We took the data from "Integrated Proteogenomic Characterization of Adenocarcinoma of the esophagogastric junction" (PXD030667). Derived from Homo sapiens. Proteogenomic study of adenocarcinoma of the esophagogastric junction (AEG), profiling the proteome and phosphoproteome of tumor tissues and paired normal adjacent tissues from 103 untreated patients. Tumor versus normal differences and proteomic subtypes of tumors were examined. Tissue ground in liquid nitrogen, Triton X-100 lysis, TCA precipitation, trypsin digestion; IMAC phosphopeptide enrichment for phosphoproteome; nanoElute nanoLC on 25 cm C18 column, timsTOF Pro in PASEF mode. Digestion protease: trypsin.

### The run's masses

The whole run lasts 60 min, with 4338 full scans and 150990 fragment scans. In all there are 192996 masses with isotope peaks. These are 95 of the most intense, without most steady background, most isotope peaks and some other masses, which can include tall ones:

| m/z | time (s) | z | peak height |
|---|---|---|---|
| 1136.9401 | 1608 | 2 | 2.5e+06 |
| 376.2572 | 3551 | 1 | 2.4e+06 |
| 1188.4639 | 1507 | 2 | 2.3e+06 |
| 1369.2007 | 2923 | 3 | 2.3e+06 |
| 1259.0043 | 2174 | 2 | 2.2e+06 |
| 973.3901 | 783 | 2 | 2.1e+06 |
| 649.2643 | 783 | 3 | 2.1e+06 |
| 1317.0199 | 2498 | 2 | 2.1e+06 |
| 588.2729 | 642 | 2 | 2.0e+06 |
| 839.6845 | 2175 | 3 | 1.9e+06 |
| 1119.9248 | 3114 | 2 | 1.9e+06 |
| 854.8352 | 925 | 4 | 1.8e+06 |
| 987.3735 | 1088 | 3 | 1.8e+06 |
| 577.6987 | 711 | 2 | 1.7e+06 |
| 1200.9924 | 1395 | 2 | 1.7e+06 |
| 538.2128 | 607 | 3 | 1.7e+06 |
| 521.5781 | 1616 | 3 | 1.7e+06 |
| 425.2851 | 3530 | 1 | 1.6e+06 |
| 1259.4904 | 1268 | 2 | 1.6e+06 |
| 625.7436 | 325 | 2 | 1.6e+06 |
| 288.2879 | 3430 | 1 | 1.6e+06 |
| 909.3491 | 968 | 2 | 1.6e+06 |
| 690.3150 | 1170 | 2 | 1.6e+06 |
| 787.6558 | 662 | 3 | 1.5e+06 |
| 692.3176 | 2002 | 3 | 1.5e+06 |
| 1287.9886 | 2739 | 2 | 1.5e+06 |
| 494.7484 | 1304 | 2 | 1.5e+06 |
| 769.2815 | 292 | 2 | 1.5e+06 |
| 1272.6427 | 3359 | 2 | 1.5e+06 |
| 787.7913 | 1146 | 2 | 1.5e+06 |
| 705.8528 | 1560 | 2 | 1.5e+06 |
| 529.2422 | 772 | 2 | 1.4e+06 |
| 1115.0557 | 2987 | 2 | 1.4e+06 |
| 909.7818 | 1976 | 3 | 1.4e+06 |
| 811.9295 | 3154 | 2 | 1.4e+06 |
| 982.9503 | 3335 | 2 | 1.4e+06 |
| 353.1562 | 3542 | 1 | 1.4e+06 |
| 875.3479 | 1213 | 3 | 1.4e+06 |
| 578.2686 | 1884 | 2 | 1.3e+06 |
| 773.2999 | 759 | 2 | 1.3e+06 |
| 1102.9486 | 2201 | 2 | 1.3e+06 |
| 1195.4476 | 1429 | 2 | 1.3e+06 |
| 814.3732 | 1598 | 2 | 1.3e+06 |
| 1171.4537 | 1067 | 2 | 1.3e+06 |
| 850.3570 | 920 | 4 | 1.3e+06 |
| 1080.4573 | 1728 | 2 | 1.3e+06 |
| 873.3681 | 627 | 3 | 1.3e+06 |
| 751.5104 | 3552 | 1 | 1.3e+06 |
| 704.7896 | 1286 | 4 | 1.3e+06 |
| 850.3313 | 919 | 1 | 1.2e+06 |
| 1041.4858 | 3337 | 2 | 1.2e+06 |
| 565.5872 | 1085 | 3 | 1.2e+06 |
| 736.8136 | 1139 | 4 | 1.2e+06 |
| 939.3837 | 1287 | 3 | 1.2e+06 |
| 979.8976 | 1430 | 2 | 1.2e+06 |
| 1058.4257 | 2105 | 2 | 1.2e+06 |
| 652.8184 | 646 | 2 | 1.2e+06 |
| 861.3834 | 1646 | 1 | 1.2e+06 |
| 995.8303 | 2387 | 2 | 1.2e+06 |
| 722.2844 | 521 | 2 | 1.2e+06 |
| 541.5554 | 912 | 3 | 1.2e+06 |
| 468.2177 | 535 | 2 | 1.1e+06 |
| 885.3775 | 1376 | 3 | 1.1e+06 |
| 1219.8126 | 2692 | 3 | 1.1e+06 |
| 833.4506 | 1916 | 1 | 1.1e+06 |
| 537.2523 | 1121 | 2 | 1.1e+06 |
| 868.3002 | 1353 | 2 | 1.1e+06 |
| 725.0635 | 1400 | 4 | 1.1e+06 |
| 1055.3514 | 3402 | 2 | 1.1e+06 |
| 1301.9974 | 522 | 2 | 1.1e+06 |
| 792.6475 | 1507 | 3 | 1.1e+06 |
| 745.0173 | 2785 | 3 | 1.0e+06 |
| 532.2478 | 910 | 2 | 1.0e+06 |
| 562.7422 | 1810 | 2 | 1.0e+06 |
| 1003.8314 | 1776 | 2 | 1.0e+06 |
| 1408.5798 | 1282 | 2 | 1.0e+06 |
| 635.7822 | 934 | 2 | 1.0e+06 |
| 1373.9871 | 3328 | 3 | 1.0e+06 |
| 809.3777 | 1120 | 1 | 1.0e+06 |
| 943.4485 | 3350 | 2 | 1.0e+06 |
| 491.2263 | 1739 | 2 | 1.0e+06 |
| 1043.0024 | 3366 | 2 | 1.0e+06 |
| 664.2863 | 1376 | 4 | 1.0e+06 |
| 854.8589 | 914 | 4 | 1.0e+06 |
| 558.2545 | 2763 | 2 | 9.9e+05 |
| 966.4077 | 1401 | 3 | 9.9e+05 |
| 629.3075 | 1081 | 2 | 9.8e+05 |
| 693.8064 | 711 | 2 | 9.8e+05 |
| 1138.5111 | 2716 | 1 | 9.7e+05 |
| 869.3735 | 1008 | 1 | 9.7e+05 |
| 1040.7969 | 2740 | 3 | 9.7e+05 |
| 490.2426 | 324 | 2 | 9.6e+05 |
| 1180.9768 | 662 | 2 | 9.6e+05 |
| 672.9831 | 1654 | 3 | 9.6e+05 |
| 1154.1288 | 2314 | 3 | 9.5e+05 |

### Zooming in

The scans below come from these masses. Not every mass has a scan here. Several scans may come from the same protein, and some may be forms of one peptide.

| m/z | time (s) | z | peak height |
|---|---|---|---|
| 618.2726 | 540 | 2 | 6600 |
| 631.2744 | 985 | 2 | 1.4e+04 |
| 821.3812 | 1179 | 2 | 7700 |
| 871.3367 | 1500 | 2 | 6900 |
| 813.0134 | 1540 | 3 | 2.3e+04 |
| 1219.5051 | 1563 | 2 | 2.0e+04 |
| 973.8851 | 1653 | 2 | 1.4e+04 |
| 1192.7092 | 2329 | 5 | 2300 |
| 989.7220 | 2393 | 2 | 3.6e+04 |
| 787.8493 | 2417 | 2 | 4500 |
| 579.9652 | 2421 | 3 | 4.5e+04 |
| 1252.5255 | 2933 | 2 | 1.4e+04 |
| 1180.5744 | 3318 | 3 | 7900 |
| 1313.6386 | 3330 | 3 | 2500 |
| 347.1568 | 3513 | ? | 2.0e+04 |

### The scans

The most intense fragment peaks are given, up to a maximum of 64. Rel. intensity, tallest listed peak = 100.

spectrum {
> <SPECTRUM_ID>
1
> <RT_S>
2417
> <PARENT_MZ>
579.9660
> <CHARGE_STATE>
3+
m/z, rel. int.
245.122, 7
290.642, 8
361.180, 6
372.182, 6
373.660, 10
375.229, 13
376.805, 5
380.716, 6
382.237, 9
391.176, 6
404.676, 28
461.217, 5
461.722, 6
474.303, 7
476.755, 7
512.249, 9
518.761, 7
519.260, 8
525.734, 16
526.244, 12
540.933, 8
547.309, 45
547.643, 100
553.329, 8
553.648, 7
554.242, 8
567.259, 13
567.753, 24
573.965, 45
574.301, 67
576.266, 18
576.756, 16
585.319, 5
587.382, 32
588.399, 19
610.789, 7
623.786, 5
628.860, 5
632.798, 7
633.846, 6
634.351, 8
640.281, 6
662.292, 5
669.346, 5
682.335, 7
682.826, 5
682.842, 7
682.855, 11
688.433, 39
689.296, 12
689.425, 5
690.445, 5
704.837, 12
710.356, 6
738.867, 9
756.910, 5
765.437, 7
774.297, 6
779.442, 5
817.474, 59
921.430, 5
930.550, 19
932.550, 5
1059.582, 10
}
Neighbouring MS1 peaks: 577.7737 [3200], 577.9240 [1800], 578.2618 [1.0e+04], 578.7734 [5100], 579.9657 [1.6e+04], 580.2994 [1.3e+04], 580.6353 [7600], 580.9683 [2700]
Proposed sequence: RRS[+79.9663]QAELETLVLSR (almost certain)
Explained peaks: y2-NH3+ (245.122); y3+ (375.229); b3-H3PO4+ (382.237); b6++ (404.676); b7++ (461.217); b7++ iso1 (461.722); y4+ (474.303); b8-H3PO4++ (476.755); b8++ (525.734); p-H3PO4+++ (547.309); b9-H2O++ (567.259); b9-NH3++ (567.753); p-H2O+++ (573.965); p-NH3+++ (574.301); b9++ (576.266); y5+ (587.382); b10-H2O++ (623.786); b10++ (632.798); b11++ (682.335); b11++ iso1 (682.842); y6+ (688.433); y12-NH3++ (704.837); b6-H3PO4+ (710.356); b12++ (738.867); y7+ (817.474); b7+ (921.430); y8+ (930.550); y9+ (1059.582)

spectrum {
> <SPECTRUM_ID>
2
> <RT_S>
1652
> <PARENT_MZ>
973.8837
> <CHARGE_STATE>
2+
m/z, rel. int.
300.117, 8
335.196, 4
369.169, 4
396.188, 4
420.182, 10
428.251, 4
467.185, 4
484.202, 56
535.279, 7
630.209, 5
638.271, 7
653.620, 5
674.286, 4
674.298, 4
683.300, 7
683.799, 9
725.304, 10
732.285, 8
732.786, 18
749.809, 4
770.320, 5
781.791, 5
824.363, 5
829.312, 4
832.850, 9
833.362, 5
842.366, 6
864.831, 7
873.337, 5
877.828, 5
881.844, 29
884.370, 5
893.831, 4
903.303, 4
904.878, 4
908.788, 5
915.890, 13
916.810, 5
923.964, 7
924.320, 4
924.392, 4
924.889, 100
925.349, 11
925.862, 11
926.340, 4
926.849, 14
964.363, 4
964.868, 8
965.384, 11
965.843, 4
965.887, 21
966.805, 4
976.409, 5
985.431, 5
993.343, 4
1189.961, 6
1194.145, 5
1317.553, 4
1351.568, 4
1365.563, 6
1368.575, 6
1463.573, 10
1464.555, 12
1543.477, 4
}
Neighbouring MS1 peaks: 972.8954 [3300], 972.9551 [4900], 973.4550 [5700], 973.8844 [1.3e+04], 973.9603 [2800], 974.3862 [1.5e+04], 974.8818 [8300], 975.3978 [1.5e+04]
Proposed sequence: PSPSDPGSGTATMMNS[+79.9663]SSR (less likely); PSPSDPGSGTATMMNSS[+79.9663]SR (less likely); PSPSDPGSGTATMMNSSS[+79.9663]R (less likely); PSPSDPGSGTAT[+79.9663]MMNSSSR (less likely)
The peaks do not settle the modification site.
Explained peaks, assuming the first: int PSD (300.117); b5+ (484.202); b7+ (638.271); y14-H3PO4++ (683.300); y14-H3PO4++ iso1 (683.799); b8+ (725.304); y14++ (732.285); y17-H3PO4++ (832.850); y17-NH3++ (873.337); y17++ (881.844); p-H3PO4++ (924.889); y18++ (925.349); p-H2O++ (964.868); p-NH3++ (965.384); p-NH3++ iso1 (965.887); y8+ (993.343); b14+ (1317.553); y14-H3PO4+ (1365.563); y14+ (1463.573)

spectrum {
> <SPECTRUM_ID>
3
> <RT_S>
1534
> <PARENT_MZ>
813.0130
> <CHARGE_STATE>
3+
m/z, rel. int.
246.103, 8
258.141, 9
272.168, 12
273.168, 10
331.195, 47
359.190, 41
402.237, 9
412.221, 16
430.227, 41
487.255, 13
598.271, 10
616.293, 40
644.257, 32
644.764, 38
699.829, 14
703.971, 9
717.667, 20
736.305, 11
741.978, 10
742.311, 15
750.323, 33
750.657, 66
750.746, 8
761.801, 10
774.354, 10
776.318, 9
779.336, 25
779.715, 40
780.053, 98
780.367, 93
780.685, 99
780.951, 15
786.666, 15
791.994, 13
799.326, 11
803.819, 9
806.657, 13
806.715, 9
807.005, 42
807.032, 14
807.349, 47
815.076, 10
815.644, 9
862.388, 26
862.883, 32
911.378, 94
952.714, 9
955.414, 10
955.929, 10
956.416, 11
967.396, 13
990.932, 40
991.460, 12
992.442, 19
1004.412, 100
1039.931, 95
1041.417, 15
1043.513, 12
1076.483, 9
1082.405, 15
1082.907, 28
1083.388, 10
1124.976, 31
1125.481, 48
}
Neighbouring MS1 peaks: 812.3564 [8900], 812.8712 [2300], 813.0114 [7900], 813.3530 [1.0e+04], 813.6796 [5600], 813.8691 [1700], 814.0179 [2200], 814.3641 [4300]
Proposed sequence: TSGLAGEPEGELS[+79.9663]KEDHENTEK (about even)
Explained peaks: y2-H2O+ (258.141); a4+ (331.195); b4+ (359.190); a5+ (402.237); b5-H2O+ (412.221); b5+ (430.227); b6+ (487.255); b7+ (616.293); y20+++ (750.323); y20+++ iso1 (750.657); y21+++ (779.336); p-H3PO4+++ (780.367); p-H2O+++ (807.005); p-NH3+++ (807.349); y15-H3PO4++ (862.388); y15-H3PO4++ iso1 (862.883); y15++ (911.378); y17-H3PO4++ (955.414); y16-NH3++ (967.396); y18-H3PO4++ (990.932); y17++ (1004.412); y18++ (1039.931); y20++ (1124.976); y20++ iso1 (1125.481)

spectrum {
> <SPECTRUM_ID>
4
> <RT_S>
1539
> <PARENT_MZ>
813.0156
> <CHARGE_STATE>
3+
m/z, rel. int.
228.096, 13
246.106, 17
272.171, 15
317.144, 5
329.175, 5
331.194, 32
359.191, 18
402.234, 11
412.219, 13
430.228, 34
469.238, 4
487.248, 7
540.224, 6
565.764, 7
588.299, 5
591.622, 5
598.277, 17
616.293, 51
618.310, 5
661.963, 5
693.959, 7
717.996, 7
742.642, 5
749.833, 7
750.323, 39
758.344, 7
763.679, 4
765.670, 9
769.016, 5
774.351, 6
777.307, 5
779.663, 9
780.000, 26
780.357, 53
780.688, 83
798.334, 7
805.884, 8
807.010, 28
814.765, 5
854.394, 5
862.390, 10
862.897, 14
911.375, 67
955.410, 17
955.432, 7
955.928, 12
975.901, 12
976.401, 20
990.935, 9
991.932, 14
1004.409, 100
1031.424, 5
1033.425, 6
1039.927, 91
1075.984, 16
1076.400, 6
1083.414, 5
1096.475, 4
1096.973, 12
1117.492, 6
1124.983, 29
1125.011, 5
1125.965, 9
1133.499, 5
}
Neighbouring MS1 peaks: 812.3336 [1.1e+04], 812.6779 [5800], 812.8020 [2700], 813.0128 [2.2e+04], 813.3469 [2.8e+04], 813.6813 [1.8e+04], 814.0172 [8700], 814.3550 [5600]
Proposed sequence: TSGLAGEPEGELS[+79.9663]KEDHENTEK (more likely than not); TSGLAGEPEGELSKEDHENT[+79.9663]EK (less likely)
The peaks do not settle the modification site.
Explained peaks, assuming the first: b3-H2O+ (228.096); b3+ (246.106); a4+ (331.194); b4+ (359.191); a5+ (402.234); b5-H2O+ (412.219); b5+ (430.228); b6-H2O+ (469.238); b6+ (487.248); a7+ (588.299); b7-H2O+ (598.277); b7+ (616.293); y20+++ (750.323); p-H3PO4+++ (780.357); p-H3PO4+++ iso1 (780.688); y13++ (798.334); p-H2O+++ (807.010); y15-H3PO4++ (862.390); y15-H3PO4++ iso1 (862.897); y15++ (911.375); y17-H3PO4++ (955.432); y17-H3PO4++ iso1 (955.928); y16++ (975.901); y16++ iso1 (976.401); y18-H3PO4++ (990.935); y17++ (1004.409); y18-NH3++ (1031.424); y18++ (1039.927); y20-H3PO4++ (1075.984); y19++ (1096.475); b21-H3PO4++ (1096.973); y20++ (1124.983)

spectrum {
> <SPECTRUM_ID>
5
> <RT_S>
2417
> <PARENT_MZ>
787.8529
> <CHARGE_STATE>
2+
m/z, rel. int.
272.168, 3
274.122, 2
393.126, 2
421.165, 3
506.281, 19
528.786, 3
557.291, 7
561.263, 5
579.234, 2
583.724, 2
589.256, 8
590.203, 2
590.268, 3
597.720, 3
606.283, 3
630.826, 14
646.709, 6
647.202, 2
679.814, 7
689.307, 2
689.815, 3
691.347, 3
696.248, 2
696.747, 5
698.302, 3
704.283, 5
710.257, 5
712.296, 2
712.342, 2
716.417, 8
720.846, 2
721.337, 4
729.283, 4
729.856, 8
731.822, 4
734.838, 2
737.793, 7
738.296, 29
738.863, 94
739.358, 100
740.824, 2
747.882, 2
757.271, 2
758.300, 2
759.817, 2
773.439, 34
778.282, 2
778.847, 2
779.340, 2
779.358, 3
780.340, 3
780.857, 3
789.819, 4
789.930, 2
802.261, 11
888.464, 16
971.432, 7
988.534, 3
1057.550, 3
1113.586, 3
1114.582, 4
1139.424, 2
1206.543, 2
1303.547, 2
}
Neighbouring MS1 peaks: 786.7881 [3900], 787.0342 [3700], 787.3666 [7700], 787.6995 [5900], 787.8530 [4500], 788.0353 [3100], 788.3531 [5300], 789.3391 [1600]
Proposed sequence: SEFGS[+79.9663]VDGPLPHPR (almost certain)
Explained peaks: y2+ (272.168); b4+ (421.165); y4+ (506.281); y10-H3PO4++ (528.786); y11-H3PO4++ (557.291); b6-H3PO4+ (589.256); y11++ (606.283); y12-H3PO4++ (630.826); y12++ (679.814); b7-H3PO4+ (704.283); y6+ (716.417); p-H3PO4++ (738.863); p-H3PO4++ iso1 (739.358); y7+ (773.439); p-H2O++ (778.847); p-NH3++ (779.340); b7+ (802.261); y8+ (888.464); b10-H3PO4+ (971.432); y11-H3PO4+ (1113.586); y11-H3PO4+ iso1 (1114.582)

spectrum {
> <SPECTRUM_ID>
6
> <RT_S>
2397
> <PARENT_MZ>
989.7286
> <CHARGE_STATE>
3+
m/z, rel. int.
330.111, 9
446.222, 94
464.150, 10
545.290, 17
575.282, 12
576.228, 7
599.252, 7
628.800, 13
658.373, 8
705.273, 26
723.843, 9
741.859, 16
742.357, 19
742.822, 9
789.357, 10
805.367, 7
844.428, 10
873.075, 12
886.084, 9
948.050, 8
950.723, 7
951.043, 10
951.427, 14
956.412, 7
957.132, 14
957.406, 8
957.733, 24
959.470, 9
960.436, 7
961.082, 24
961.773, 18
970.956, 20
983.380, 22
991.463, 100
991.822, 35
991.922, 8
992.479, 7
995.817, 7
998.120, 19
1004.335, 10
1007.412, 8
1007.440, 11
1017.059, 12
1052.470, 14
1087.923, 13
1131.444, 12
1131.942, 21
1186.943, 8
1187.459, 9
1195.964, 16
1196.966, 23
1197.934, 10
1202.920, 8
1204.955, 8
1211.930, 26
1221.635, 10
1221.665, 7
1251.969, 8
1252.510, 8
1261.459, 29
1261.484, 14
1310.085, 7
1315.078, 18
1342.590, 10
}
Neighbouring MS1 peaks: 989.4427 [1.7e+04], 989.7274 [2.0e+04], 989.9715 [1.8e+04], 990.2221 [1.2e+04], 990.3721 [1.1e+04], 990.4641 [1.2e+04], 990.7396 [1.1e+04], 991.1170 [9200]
Proposed sequence: DTMDLESS[+79.9663]SSEEEKEDDDDALVPDSK selected as M+1 (less likely); DTMDLESSSS[+79.9663]EEEKEDDDDALVPDSK selected as M+1 (less likely); DTMDLESSS[+79.9663]SEEEKEDDDDALVPDSK selected as M+1 (less likely)
The peaks do not settle the modification site.
Explained peaks, assuming the first: b3-H2O+ (330.111); y4+ (446.222); y5+ (545.290); b5+ (576.228); y6+ (658.373); b6+ (705.273); y13++ (723.843); y8+ (844.428); y25+++ (951.043); y9+ (959.470); p-H2O+++ (983.380); b17-NH3++ (995.817); b17++ (1004.335); y19++ (1087.923); y20++ (1131.444); y20++ iso1 (1131.942); y21-H2O++ (1186.943); y21-NH3++ (1187.459); y21++ (1195.964); b21-NH3++ (1202.920); b22-H2O++ (1251.969); y22++ (1252.510)

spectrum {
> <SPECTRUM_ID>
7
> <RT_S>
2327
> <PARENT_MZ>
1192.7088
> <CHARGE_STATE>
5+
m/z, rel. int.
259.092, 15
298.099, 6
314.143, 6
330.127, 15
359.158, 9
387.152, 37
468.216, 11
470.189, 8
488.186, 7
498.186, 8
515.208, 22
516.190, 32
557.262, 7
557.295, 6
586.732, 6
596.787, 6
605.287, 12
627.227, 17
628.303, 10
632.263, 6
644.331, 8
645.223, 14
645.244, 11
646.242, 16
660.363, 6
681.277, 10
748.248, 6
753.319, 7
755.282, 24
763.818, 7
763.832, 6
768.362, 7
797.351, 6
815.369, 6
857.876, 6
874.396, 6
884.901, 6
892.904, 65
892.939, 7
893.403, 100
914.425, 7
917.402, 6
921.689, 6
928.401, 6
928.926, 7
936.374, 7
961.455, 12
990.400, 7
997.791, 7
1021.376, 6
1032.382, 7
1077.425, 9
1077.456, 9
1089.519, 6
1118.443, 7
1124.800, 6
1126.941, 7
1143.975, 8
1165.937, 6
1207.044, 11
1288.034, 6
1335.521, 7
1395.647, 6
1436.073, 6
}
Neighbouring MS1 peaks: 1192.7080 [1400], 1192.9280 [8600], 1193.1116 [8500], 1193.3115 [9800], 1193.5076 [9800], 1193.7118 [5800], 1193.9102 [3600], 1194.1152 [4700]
Proposed sequence: no peptide assigned

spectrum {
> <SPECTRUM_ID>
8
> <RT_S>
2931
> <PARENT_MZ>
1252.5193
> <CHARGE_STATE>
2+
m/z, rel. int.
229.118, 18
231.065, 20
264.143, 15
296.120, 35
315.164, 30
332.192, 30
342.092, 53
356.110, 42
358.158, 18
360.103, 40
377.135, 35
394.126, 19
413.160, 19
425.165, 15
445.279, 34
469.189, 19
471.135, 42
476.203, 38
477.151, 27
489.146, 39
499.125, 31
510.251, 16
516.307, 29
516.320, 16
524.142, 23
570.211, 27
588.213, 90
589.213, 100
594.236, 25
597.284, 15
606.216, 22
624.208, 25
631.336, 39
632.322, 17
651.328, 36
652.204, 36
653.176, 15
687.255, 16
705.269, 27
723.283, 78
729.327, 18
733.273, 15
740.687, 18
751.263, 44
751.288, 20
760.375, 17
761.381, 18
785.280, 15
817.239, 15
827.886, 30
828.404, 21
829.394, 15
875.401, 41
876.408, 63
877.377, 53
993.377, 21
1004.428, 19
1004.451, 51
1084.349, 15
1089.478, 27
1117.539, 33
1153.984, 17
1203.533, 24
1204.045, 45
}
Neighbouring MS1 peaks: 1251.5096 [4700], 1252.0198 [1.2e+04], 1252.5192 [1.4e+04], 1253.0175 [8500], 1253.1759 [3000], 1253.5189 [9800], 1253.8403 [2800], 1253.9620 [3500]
Proposed sequence: VEEDDY[+79.9663]PSEELLEDEN[+0.9840]AINAK selected as M+1 (more likely than not)
Explained peaks: b2+ (229.118); y3-NH3+ (315.164); y3+ (332.192); int EDD-H2O (342.092); b3+ (358.158); int EDD (360.103); y4+ (445.279); int EEDD (489.146); y5+ (516.320); b5-H2O+ (570.211); b5+ (588.213); b5+ iso1 (589.213); y6+ (631.336); y7+ (760.375); y7+ iso1 (761.381); y15-H2O++ (827.886); y8+ (875.401); y8+ iso1 (876.408); y9+ (1004.451); y10+ (1117.539)

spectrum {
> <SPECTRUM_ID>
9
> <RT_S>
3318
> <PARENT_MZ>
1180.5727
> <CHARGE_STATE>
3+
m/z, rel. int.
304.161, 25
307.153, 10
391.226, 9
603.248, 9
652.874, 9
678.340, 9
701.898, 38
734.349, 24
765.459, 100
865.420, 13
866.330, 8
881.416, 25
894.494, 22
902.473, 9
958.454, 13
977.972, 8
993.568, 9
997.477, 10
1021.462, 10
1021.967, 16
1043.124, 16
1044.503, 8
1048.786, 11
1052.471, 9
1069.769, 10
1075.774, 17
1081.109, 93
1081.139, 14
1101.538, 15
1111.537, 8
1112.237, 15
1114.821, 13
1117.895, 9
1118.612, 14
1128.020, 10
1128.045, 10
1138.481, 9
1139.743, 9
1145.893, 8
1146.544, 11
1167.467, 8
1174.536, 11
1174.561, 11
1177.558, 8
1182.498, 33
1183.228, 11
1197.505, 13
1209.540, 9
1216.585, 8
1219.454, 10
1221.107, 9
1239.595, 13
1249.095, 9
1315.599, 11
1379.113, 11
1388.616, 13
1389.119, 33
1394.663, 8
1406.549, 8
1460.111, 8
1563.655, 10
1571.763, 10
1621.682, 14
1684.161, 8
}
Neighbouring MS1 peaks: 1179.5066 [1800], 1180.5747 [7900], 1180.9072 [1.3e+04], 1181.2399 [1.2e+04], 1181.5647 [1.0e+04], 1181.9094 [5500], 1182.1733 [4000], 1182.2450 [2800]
Proposed sequence: RGPLSQNGSFGPSPVSGGEC[+57.0215]S[+79.9663]PPLTVEPPVRPLS (less likely); RGPLSQNGSFGPS[+79.9663]PVSGGEC[+57.0215]SPPLTVEPPVRPLS (less likely); RGPLSQNGSFGPSPVS[+79.9663]GGEC[+57.0215]SPPLTVEPPVRPLS (less likely)
The peaks do not settle the modification site.
Explained peaks, assuming the first: y12++ (652.874); y7+ (765.459); y8+ (894.494); y18-NH3++ (977.972); y9+ (993.568); y19-NH3++ (1021.462); y19-NH3++ iso1 (1021.967); b10+ (1044.503); b11+ (1101.538); y21++ (1128.045); p-H2O+++ (1174.561); y24-H2O++ (1239.595); b27-H2O++ (1379.113)

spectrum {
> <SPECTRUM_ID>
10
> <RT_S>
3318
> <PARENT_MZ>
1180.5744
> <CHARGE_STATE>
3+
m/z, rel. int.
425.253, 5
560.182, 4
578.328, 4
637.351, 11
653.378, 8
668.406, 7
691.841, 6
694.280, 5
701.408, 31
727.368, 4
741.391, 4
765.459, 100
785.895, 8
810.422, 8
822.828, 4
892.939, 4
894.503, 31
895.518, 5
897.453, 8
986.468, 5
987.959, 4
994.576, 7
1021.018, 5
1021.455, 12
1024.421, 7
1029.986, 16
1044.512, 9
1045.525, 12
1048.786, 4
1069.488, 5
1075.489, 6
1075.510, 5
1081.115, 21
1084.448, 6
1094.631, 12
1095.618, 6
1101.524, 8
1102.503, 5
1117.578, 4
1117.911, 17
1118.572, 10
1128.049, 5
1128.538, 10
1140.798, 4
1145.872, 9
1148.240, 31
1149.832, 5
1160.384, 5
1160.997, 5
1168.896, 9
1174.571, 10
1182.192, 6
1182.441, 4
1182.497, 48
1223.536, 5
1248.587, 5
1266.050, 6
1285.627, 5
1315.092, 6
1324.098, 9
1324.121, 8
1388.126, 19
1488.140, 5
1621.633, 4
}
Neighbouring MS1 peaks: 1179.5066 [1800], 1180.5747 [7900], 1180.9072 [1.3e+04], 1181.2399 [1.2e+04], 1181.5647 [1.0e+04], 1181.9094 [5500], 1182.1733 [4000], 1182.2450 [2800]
Proposed sequence: RGPLSQNGSFGPSPVSGGEC[+57.0215]S[+79.9663]PPLTVEPPVRPLS (more likely than not); RGPLSQNGSFGPSPVS[+79.9663]GGEC[+57.0215]SPPLTVEPPVRPLS (less likely)
The peaks do not settle the modification site.
Explained peaks, assuming the first: int PPLTVE (637.351); y6+ (668.406); b14++ (691.841); y13++ (701.408); b15++ (741.391); y7+ (765.459); b8+ (810.422); y8+ (894.503); b9+ (897.453); b20++ (986.468); y19-NH3++ (1021.455); y19++ (1029.986); b10+ (1044.512); b22-H3PO4++ (1069.488); y10+ (1094.631); b11+ (1101.524); y21++ (1128.049); y33+++ (1128.538); p-H2O+++ (1174.571); b24++ (1223.536); y24++ (1248.587); b13+ (1285.627); b26-NH3++ (1315.092); b27++ (1388.126)

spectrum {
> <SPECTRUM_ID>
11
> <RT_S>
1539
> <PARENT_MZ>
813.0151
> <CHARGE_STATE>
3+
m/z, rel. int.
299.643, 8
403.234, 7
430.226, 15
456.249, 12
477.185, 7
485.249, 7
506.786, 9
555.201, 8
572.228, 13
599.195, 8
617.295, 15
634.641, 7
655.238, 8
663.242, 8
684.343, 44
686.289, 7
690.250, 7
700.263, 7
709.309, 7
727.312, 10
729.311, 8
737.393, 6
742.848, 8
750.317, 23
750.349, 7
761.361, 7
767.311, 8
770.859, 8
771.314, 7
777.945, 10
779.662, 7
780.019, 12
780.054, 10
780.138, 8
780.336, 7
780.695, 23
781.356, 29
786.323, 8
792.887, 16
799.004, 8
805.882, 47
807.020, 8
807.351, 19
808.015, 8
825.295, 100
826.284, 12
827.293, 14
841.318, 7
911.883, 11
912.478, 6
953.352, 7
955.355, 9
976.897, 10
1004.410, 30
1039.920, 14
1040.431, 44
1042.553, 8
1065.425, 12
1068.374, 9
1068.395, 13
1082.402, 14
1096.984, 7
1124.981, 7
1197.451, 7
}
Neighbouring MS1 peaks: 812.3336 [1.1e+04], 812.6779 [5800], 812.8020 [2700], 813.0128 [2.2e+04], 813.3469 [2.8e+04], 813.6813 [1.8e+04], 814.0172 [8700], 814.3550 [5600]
Proposed sequence: TSGLAGEPEGELS[+79.9663]KEDHENTEK (less likely); TSGLAGEPEGELSKEDHENT[+79.9663]EK (less likely)
The peaks do not settle the modification site.
Explained peaks, assuming the first: b5+ (430.226); p-H2O+++ (807.020); p-NH3+++ (807.351); y17++ (1004.410); y18++ (1039.920); b21-H3PO4++ (1096.984); y20++ (1124.981)

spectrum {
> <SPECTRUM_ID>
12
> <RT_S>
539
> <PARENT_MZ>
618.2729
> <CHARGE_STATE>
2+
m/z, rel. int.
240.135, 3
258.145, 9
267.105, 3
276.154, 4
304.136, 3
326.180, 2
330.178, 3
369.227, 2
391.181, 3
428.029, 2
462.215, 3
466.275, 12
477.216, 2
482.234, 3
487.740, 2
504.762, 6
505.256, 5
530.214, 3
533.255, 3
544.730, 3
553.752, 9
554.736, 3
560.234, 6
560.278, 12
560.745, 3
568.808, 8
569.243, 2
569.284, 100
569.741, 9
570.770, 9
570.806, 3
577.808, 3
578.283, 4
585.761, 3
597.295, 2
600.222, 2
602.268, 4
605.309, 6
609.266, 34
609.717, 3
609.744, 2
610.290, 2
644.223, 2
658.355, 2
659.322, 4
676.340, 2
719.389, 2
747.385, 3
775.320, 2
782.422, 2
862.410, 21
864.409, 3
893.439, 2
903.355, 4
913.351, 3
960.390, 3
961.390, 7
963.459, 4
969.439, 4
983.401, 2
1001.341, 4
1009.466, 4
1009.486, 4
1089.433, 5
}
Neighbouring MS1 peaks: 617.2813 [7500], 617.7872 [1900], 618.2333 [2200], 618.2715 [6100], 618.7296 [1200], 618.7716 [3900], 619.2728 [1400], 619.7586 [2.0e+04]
Proposed sequence: EHRLS[+79.9663]AADEK (almost certain)
Explained peaks: y2-H2O+ (258.145); b2+ (267.105); y2+ (276.154); y3+ (391.181); y4+ (462.215); y9-H3PO4++ (504.762); y5+ (533.255); y9++ (553.752); p-H3PO4++ (569.284); b5-H3PO4+ (605.309); p-H2O++ (609.266); b7-H3PO4+ (747.385); b8-H3PO4+ (862.410); b8+ (960.390); y8+ (969.439); b9+ (1089.433)

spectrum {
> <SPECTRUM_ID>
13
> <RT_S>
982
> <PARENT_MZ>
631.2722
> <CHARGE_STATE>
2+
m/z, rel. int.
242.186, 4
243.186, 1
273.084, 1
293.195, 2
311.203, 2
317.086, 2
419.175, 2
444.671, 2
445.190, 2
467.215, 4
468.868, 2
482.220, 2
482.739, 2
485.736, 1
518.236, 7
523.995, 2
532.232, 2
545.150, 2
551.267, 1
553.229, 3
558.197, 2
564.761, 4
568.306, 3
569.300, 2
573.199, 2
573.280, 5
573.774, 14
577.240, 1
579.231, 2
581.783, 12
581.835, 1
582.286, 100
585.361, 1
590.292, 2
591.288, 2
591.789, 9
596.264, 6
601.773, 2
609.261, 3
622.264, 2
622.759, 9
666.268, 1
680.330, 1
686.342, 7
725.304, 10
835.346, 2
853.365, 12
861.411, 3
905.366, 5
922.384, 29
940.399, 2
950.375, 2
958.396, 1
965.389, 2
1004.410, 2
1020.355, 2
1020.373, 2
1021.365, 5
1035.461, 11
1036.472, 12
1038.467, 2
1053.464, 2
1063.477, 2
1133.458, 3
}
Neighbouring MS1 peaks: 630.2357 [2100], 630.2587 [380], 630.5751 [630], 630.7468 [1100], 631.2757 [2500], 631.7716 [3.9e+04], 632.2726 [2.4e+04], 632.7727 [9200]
Proposed sequence: KLS[+79.9663]QEEYER (almost certain)
Explained peaks: b2+ (242.186); b3-H3PO4+ (311.203); y8-H3PO4++ (518.236); b5-H3PO4+ (568.306); y4-NH3+ (579.231); p-H3PO4++ (582.286); y4+ (596.264); p-H2O++ (622.264); p-NH3++ (622.759); y5+ (725.304); y6-H2O+ (835.346); y6+ (853.365); y7-H3PO4+ (922.384); b7-H2O+ (940.399); b7+ (958.396); y7+ (1020.373); y8-H3PO4+ (1035.461); y8-H3PO4+ iso1 (1036.472); y8+ (1133.458)

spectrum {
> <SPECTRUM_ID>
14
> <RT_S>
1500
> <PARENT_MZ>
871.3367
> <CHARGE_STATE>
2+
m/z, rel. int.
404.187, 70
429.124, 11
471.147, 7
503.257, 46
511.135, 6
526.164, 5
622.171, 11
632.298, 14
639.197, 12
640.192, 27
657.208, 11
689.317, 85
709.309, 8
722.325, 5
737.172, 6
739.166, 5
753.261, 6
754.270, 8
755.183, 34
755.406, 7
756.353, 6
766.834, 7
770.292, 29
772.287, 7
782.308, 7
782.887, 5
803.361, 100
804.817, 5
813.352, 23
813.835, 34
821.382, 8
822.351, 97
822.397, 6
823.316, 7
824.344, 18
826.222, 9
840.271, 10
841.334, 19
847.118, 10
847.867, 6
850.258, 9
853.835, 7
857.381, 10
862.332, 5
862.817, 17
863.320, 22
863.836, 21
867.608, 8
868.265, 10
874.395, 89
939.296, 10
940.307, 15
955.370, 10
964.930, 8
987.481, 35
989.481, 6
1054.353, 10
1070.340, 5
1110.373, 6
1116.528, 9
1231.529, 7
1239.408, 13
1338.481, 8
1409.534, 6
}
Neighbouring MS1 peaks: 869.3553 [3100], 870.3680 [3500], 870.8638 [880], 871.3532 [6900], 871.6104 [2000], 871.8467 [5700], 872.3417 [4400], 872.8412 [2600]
Proposed sequence: GGNDS[+79.9663]DELANGEVGGDR (almost certain)
Explained peaks: y4+ (404.187); y5+ (503.257); y6+ (632.298); b7-H3PO4+ (657.208); y7+ (689.317); b7-H2O+ (737.172); b7+ (755.183); b8-H3PO4+ (770.292); y8+ (803.361); p-H3PO4++ (822.351); a8+ (840.271); b9-H3PO4+ (841.334); b8-H2O+ (850.258); y9-NH3+ (857.381); p-H2O++ (862.332); p-NH3++ (862.817); p-NH3++ iso1 (863.320); b8+ (868.265); y9+ (874.395); b9+ (939.296); b10-H3PO4+ (955.370); y10+ (987.481); b11+ (1110.373); y11+ (1116.528); b12+ (1239.408); b13+ (1338.481)

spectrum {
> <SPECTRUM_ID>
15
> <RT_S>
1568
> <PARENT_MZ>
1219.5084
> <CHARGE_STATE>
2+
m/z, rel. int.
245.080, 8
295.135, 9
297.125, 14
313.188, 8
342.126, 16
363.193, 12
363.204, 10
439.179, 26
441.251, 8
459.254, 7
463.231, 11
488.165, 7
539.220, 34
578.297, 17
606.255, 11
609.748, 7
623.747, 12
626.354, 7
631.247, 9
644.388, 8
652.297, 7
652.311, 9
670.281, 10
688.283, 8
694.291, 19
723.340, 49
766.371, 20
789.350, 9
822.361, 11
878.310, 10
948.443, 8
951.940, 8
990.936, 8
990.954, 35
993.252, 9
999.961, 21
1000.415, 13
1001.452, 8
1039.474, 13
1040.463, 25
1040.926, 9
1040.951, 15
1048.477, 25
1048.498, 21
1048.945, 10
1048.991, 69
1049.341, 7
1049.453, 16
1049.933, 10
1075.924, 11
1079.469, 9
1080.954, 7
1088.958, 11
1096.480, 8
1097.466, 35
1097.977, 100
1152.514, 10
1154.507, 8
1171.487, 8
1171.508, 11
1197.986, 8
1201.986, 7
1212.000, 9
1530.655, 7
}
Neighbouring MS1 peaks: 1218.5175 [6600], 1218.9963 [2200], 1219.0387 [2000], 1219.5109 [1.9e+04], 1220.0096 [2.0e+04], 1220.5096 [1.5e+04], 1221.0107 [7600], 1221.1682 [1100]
Proposed sequence: DEPPPASQSTSQDC[+57.0215]SQALKQS[+79.9663]P (more likely than not)
Explained peaks: b2+ (245.080); int QAL (313.188); b3+ (342.126); b4+ (439.179); y4-H3PO4+ (441.251); y4+ (539.220); y5+ (652.311); b7+ (694.291); y6+ (723.340); b8+ (822.361); y19-H3PO4++ (999.961); y18++ (1000.415); y20-H3PO4++ (1048.498); y19++ (1048.945); y19++ iso1 (1049.453); b11-H2O+ (1079.469); y20-NH3++ (1088.958); b11+ (1097.466)

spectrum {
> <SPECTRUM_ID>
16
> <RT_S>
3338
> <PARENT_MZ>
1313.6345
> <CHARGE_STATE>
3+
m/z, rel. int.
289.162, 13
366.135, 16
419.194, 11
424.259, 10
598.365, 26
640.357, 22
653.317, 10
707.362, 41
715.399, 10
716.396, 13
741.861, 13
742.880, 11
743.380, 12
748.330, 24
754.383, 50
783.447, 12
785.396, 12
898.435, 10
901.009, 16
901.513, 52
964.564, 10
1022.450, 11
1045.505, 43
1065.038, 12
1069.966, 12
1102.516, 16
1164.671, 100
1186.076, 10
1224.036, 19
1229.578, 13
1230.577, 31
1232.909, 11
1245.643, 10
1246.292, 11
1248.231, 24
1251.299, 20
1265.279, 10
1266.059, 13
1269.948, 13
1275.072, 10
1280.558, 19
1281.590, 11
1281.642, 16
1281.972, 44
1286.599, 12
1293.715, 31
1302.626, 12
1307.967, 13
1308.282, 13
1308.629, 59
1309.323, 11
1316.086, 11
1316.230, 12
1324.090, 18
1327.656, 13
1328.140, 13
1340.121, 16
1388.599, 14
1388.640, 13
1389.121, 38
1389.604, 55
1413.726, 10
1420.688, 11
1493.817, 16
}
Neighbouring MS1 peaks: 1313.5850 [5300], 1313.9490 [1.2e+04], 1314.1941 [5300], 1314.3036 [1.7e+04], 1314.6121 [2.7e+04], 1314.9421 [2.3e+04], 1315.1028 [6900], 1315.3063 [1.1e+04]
Proposed sequence: RGPLSQNGSFGPS[+79.9663]PVSGGEC[+57.0215]SPPLTVEPPVRPLSATLN (less likely); RGPLSQNGSFGPSPVSGGEC[+57.0215]S[+79.9663]PPLTVEPPVRPLSATLN (less likely); RGPLSQNGS[+79.9663]FGPSPVSGGEC[+57.0215]SPPLTVEPPVRPLSATLN (less likely)
The peaks do not settle the modification site.
Explained peaks, assuming the first: b4+ (424.259); y7+ (715.399); y17++ (901.009); b21++ (1069.966); y11+ (1164.671); y12+ (1293.715); p-NH3+++ (1307.967); y14+ (1493.817)

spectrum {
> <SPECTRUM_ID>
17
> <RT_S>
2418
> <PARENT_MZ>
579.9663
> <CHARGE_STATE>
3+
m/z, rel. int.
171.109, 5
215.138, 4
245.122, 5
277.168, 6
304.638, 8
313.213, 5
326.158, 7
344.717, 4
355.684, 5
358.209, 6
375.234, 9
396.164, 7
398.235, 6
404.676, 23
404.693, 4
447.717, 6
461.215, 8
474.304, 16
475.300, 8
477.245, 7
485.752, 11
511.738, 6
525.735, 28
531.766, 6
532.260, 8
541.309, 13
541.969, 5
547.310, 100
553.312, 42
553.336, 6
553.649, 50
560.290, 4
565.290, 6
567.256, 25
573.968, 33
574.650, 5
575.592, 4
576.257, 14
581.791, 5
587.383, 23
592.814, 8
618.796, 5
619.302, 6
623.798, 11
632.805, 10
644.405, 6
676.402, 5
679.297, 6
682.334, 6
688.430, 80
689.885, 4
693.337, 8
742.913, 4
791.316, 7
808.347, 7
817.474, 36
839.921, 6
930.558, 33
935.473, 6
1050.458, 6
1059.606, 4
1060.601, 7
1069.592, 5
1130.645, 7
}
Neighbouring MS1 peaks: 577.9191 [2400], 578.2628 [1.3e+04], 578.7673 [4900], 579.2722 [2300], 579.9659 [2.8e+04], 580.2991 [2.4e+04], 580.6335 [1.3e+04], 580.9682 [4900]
The same precursor as scan 1 and at about the same time. The peaks in common include scan 1's b11++, y3+, y4+, y5+, y6+, y7+, y8+ and y9+.
Proposed sequence: RRS[+79.9663]QAELETLVLSR (almost certain)
Explained peaks: int TL (215.138); y2-NH3+ (245.122); b4++ (304.638); b2+ (313.213); y6++ (344.717); b6-H3PO4++ (355.684); y3-NH3+ (358.209); y3+ (375.234); b6-NH3++ (396.164); b6++ (404.676); b7++ (461.215); y4+ (474.304); b8++ (525.735); p-H3PO4+++ (547.310); b9-H2O++ (567.256); p-H2O+++ (573.968); b9++ (576.257); y5+ (587.383); b10-H2O++ (623.798); b10++ (632.805); b5+ (679.297); b11++ (682.334); y6+ (688.430); b12-H3PO4++ (689.885); b6-NH3+ (791.316); b6+ (808.347); y7+ (817.474); y8+ (930.558); b8+ (1050.458); y9+ (1059.606); y10+ (1130.645)

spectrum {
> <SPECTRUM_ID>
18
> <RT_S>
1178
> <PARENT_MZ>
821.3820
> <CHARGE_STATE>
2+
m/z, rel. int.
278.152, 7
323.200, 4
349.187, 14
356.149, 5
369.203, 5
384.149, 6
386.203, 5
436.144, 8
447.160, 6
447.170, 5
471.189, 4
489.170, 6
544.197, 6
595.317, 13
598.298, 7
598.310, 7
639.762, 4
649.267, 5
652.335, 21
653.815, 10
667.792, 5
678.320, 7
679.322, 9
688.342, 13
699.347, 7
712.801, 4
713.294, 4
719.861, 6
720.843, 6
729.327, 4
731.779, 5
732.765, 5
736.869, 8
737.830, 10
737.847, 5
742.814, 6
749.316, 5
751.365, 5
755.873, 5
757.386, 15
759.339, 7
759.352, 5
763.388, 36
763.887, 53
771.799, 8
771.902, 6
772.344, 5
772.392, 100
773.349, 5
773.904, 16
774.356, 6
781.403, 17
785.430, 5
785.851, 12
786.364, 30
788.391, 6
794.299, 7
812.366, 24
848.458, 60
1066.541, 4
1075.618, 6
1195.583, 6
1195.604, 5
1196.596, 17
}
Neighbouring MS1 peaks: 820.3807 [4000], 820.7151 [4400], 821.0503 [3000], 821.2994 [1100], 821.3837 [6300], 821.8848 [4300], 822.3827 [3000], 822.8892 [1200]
Proposed sequence: ANES[+79.9663]SPKPVGPPPER (about even); ANESS[+79.9663]PKPVGPPPER (about even)
The peaks do not settle the modification site.
Explained peaks, assuming the first: b4-H3PO4+ (384.149); b5-H3PO4+ (471.189); y5+ (595.317); y6+ (652.335); y14-H3PO4++ (736.869); p-H3PO4++ (772.392); y14++ (785.851); b7+ (794.299); p-H2O++ (812.366); y8+ (848.458)

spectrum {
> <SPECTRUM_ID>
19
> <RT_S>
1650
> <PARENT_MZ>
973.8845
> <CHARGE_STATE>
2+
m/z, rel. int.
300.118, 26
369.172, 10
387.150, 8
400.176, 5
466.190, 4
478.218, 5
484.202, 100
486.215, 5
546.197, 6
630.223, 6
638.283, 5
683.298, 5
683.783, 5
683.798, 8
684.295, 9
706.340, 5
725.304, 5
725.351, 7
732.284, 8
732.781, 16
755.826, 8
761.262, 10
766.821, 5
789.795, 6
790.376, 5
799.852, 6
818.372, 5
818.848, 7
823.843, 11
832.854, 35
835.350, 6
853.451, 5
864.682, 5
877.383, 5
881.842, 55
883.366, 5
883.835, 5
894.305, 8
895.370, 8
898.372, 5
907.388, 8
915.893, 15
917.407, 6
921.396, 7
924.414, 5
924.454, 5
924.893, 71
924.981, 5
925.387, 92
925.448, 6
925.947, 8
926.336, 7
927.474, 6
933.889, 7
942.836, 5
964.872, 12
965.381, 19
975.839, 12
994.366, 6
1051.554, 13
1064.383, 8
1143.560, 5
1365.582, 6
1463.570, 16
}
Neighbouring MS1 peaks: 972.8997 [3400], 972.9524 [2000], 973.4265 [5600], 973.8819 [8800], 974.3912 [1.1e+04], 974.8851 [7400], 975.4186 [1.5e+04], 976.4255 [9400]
Proposed sequence: PSPSDPGSGTATMMNSS[+79.9663]SR (less likely); PSPSDPGSGTATMMNSSS[+79.9663]R (less likely); PSPSDPGSGTATMMNS[+79.9663]SSR (less likely)
The peaks do not settle the modification site.
Explained peaks, assuming the first: int PSD (300.118); b4+ (369.172); int SPSD (387.150); b5-H2O+ (466.190); b5+ (484.202); y5+ (630.223); b7+ (638.283); y14-H3PO4++ (683.298); y14-H3PO4++ iso1 (683.798); y14-H3PO4++ iso2 (684.295); b8+ (725.304); y14++ (732.284); y6+ (761.262); y15++ (789.795); y17-H3PO4++ (832.854); y17++ (881.842); b10+ (883.366); y8-H3PO4+ (895.370); p-H3PO4++ (924.893); p-H3PO4++ iso1 (925.387); p-H2O++ (964.872); p-NH3++ (965.381); y9+ (1064.383); y14-H3PO4+ (1365.582); y14+ (1463.570)

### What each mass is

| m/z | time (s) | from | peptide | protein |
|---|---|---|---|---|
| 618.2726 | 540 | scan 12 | EHRLS[+79.9663]AADEK | MIA3 |
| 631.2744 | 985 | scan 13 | KLS[+79.9663]QEEYER | MIA3 |
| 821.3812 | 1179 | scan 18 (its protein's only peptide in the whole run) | ANES[+79.9663]SPKPVGPPPER (site uncertain) | AIF1L (rests on one peptide) |
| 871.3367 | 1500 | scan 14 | GGNDS[+79.9663]DELANGEVGGDR | MIA3 |
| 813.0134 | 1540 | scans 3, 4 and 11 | TSGLAGEPEGELS[+79.9663]KEDHENTEK (site uncertain) | MIA3 |
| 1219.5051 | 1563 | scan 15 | DEPPPASQSTSQDC[+57.0215]SQALKQS[+79.9663]P (uncertain) | MIA3, if the peptide is right |
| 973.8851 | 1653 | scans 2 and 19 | PSPSDPGSGTATMMNSS[+79.9663]SR (site uncertain) | MIA3 |
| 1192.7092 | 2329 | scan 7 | no label | - |
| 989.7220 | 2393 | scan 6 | DTMDLESS[+79.9663]SSEEEKEDDDDALVPDSK selected as M+1 (site uncertain) | MIA3 |
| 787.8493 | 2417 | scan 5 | SEFGS[+79.9663]VDGPLPHPR | MIA3 |
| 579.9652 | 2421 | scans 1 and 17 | RRS[+79.9663]QAELETLVLSR | PLIN5 |
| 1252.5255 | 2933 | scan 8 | VEEDDY[+79.9663]PSEELLEDEN[+0.9840]AINAK selected as M+1 (uncertain) | MIA3, if the peptide is right |
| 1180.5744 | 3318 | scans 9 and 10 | RGPLSQNGSFGPSPVSGGEC[+57.0215]S[+79.9663]PPLTVEPPVRPLS (site uncertain) | MIA3 |
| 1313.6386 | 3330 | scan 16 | RGPLSQNGSFGPS[+79.9663]PVSGGEC[+57.0215]SPPLTVEPPVRPLSATLN (only a guess) | MIA3, if the peptide is right |
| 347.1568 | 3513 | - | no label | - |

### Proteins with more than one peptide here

- Scans 4, 5, 6, 10, 12, 13, 14 and 19: 8 peptides of Transport and Golgi organization protein 1 homolog (MIA3, Q5JRA6). These scans cover residues 399-424, 864-885, 1427-1443, 1537-1545, 1549-1558, 1658-1691, 1702-1715 and 1724-1742 of its 1907 residues. Scans 2, 3, 8, 9, 11, 15 and 16 may belong here too.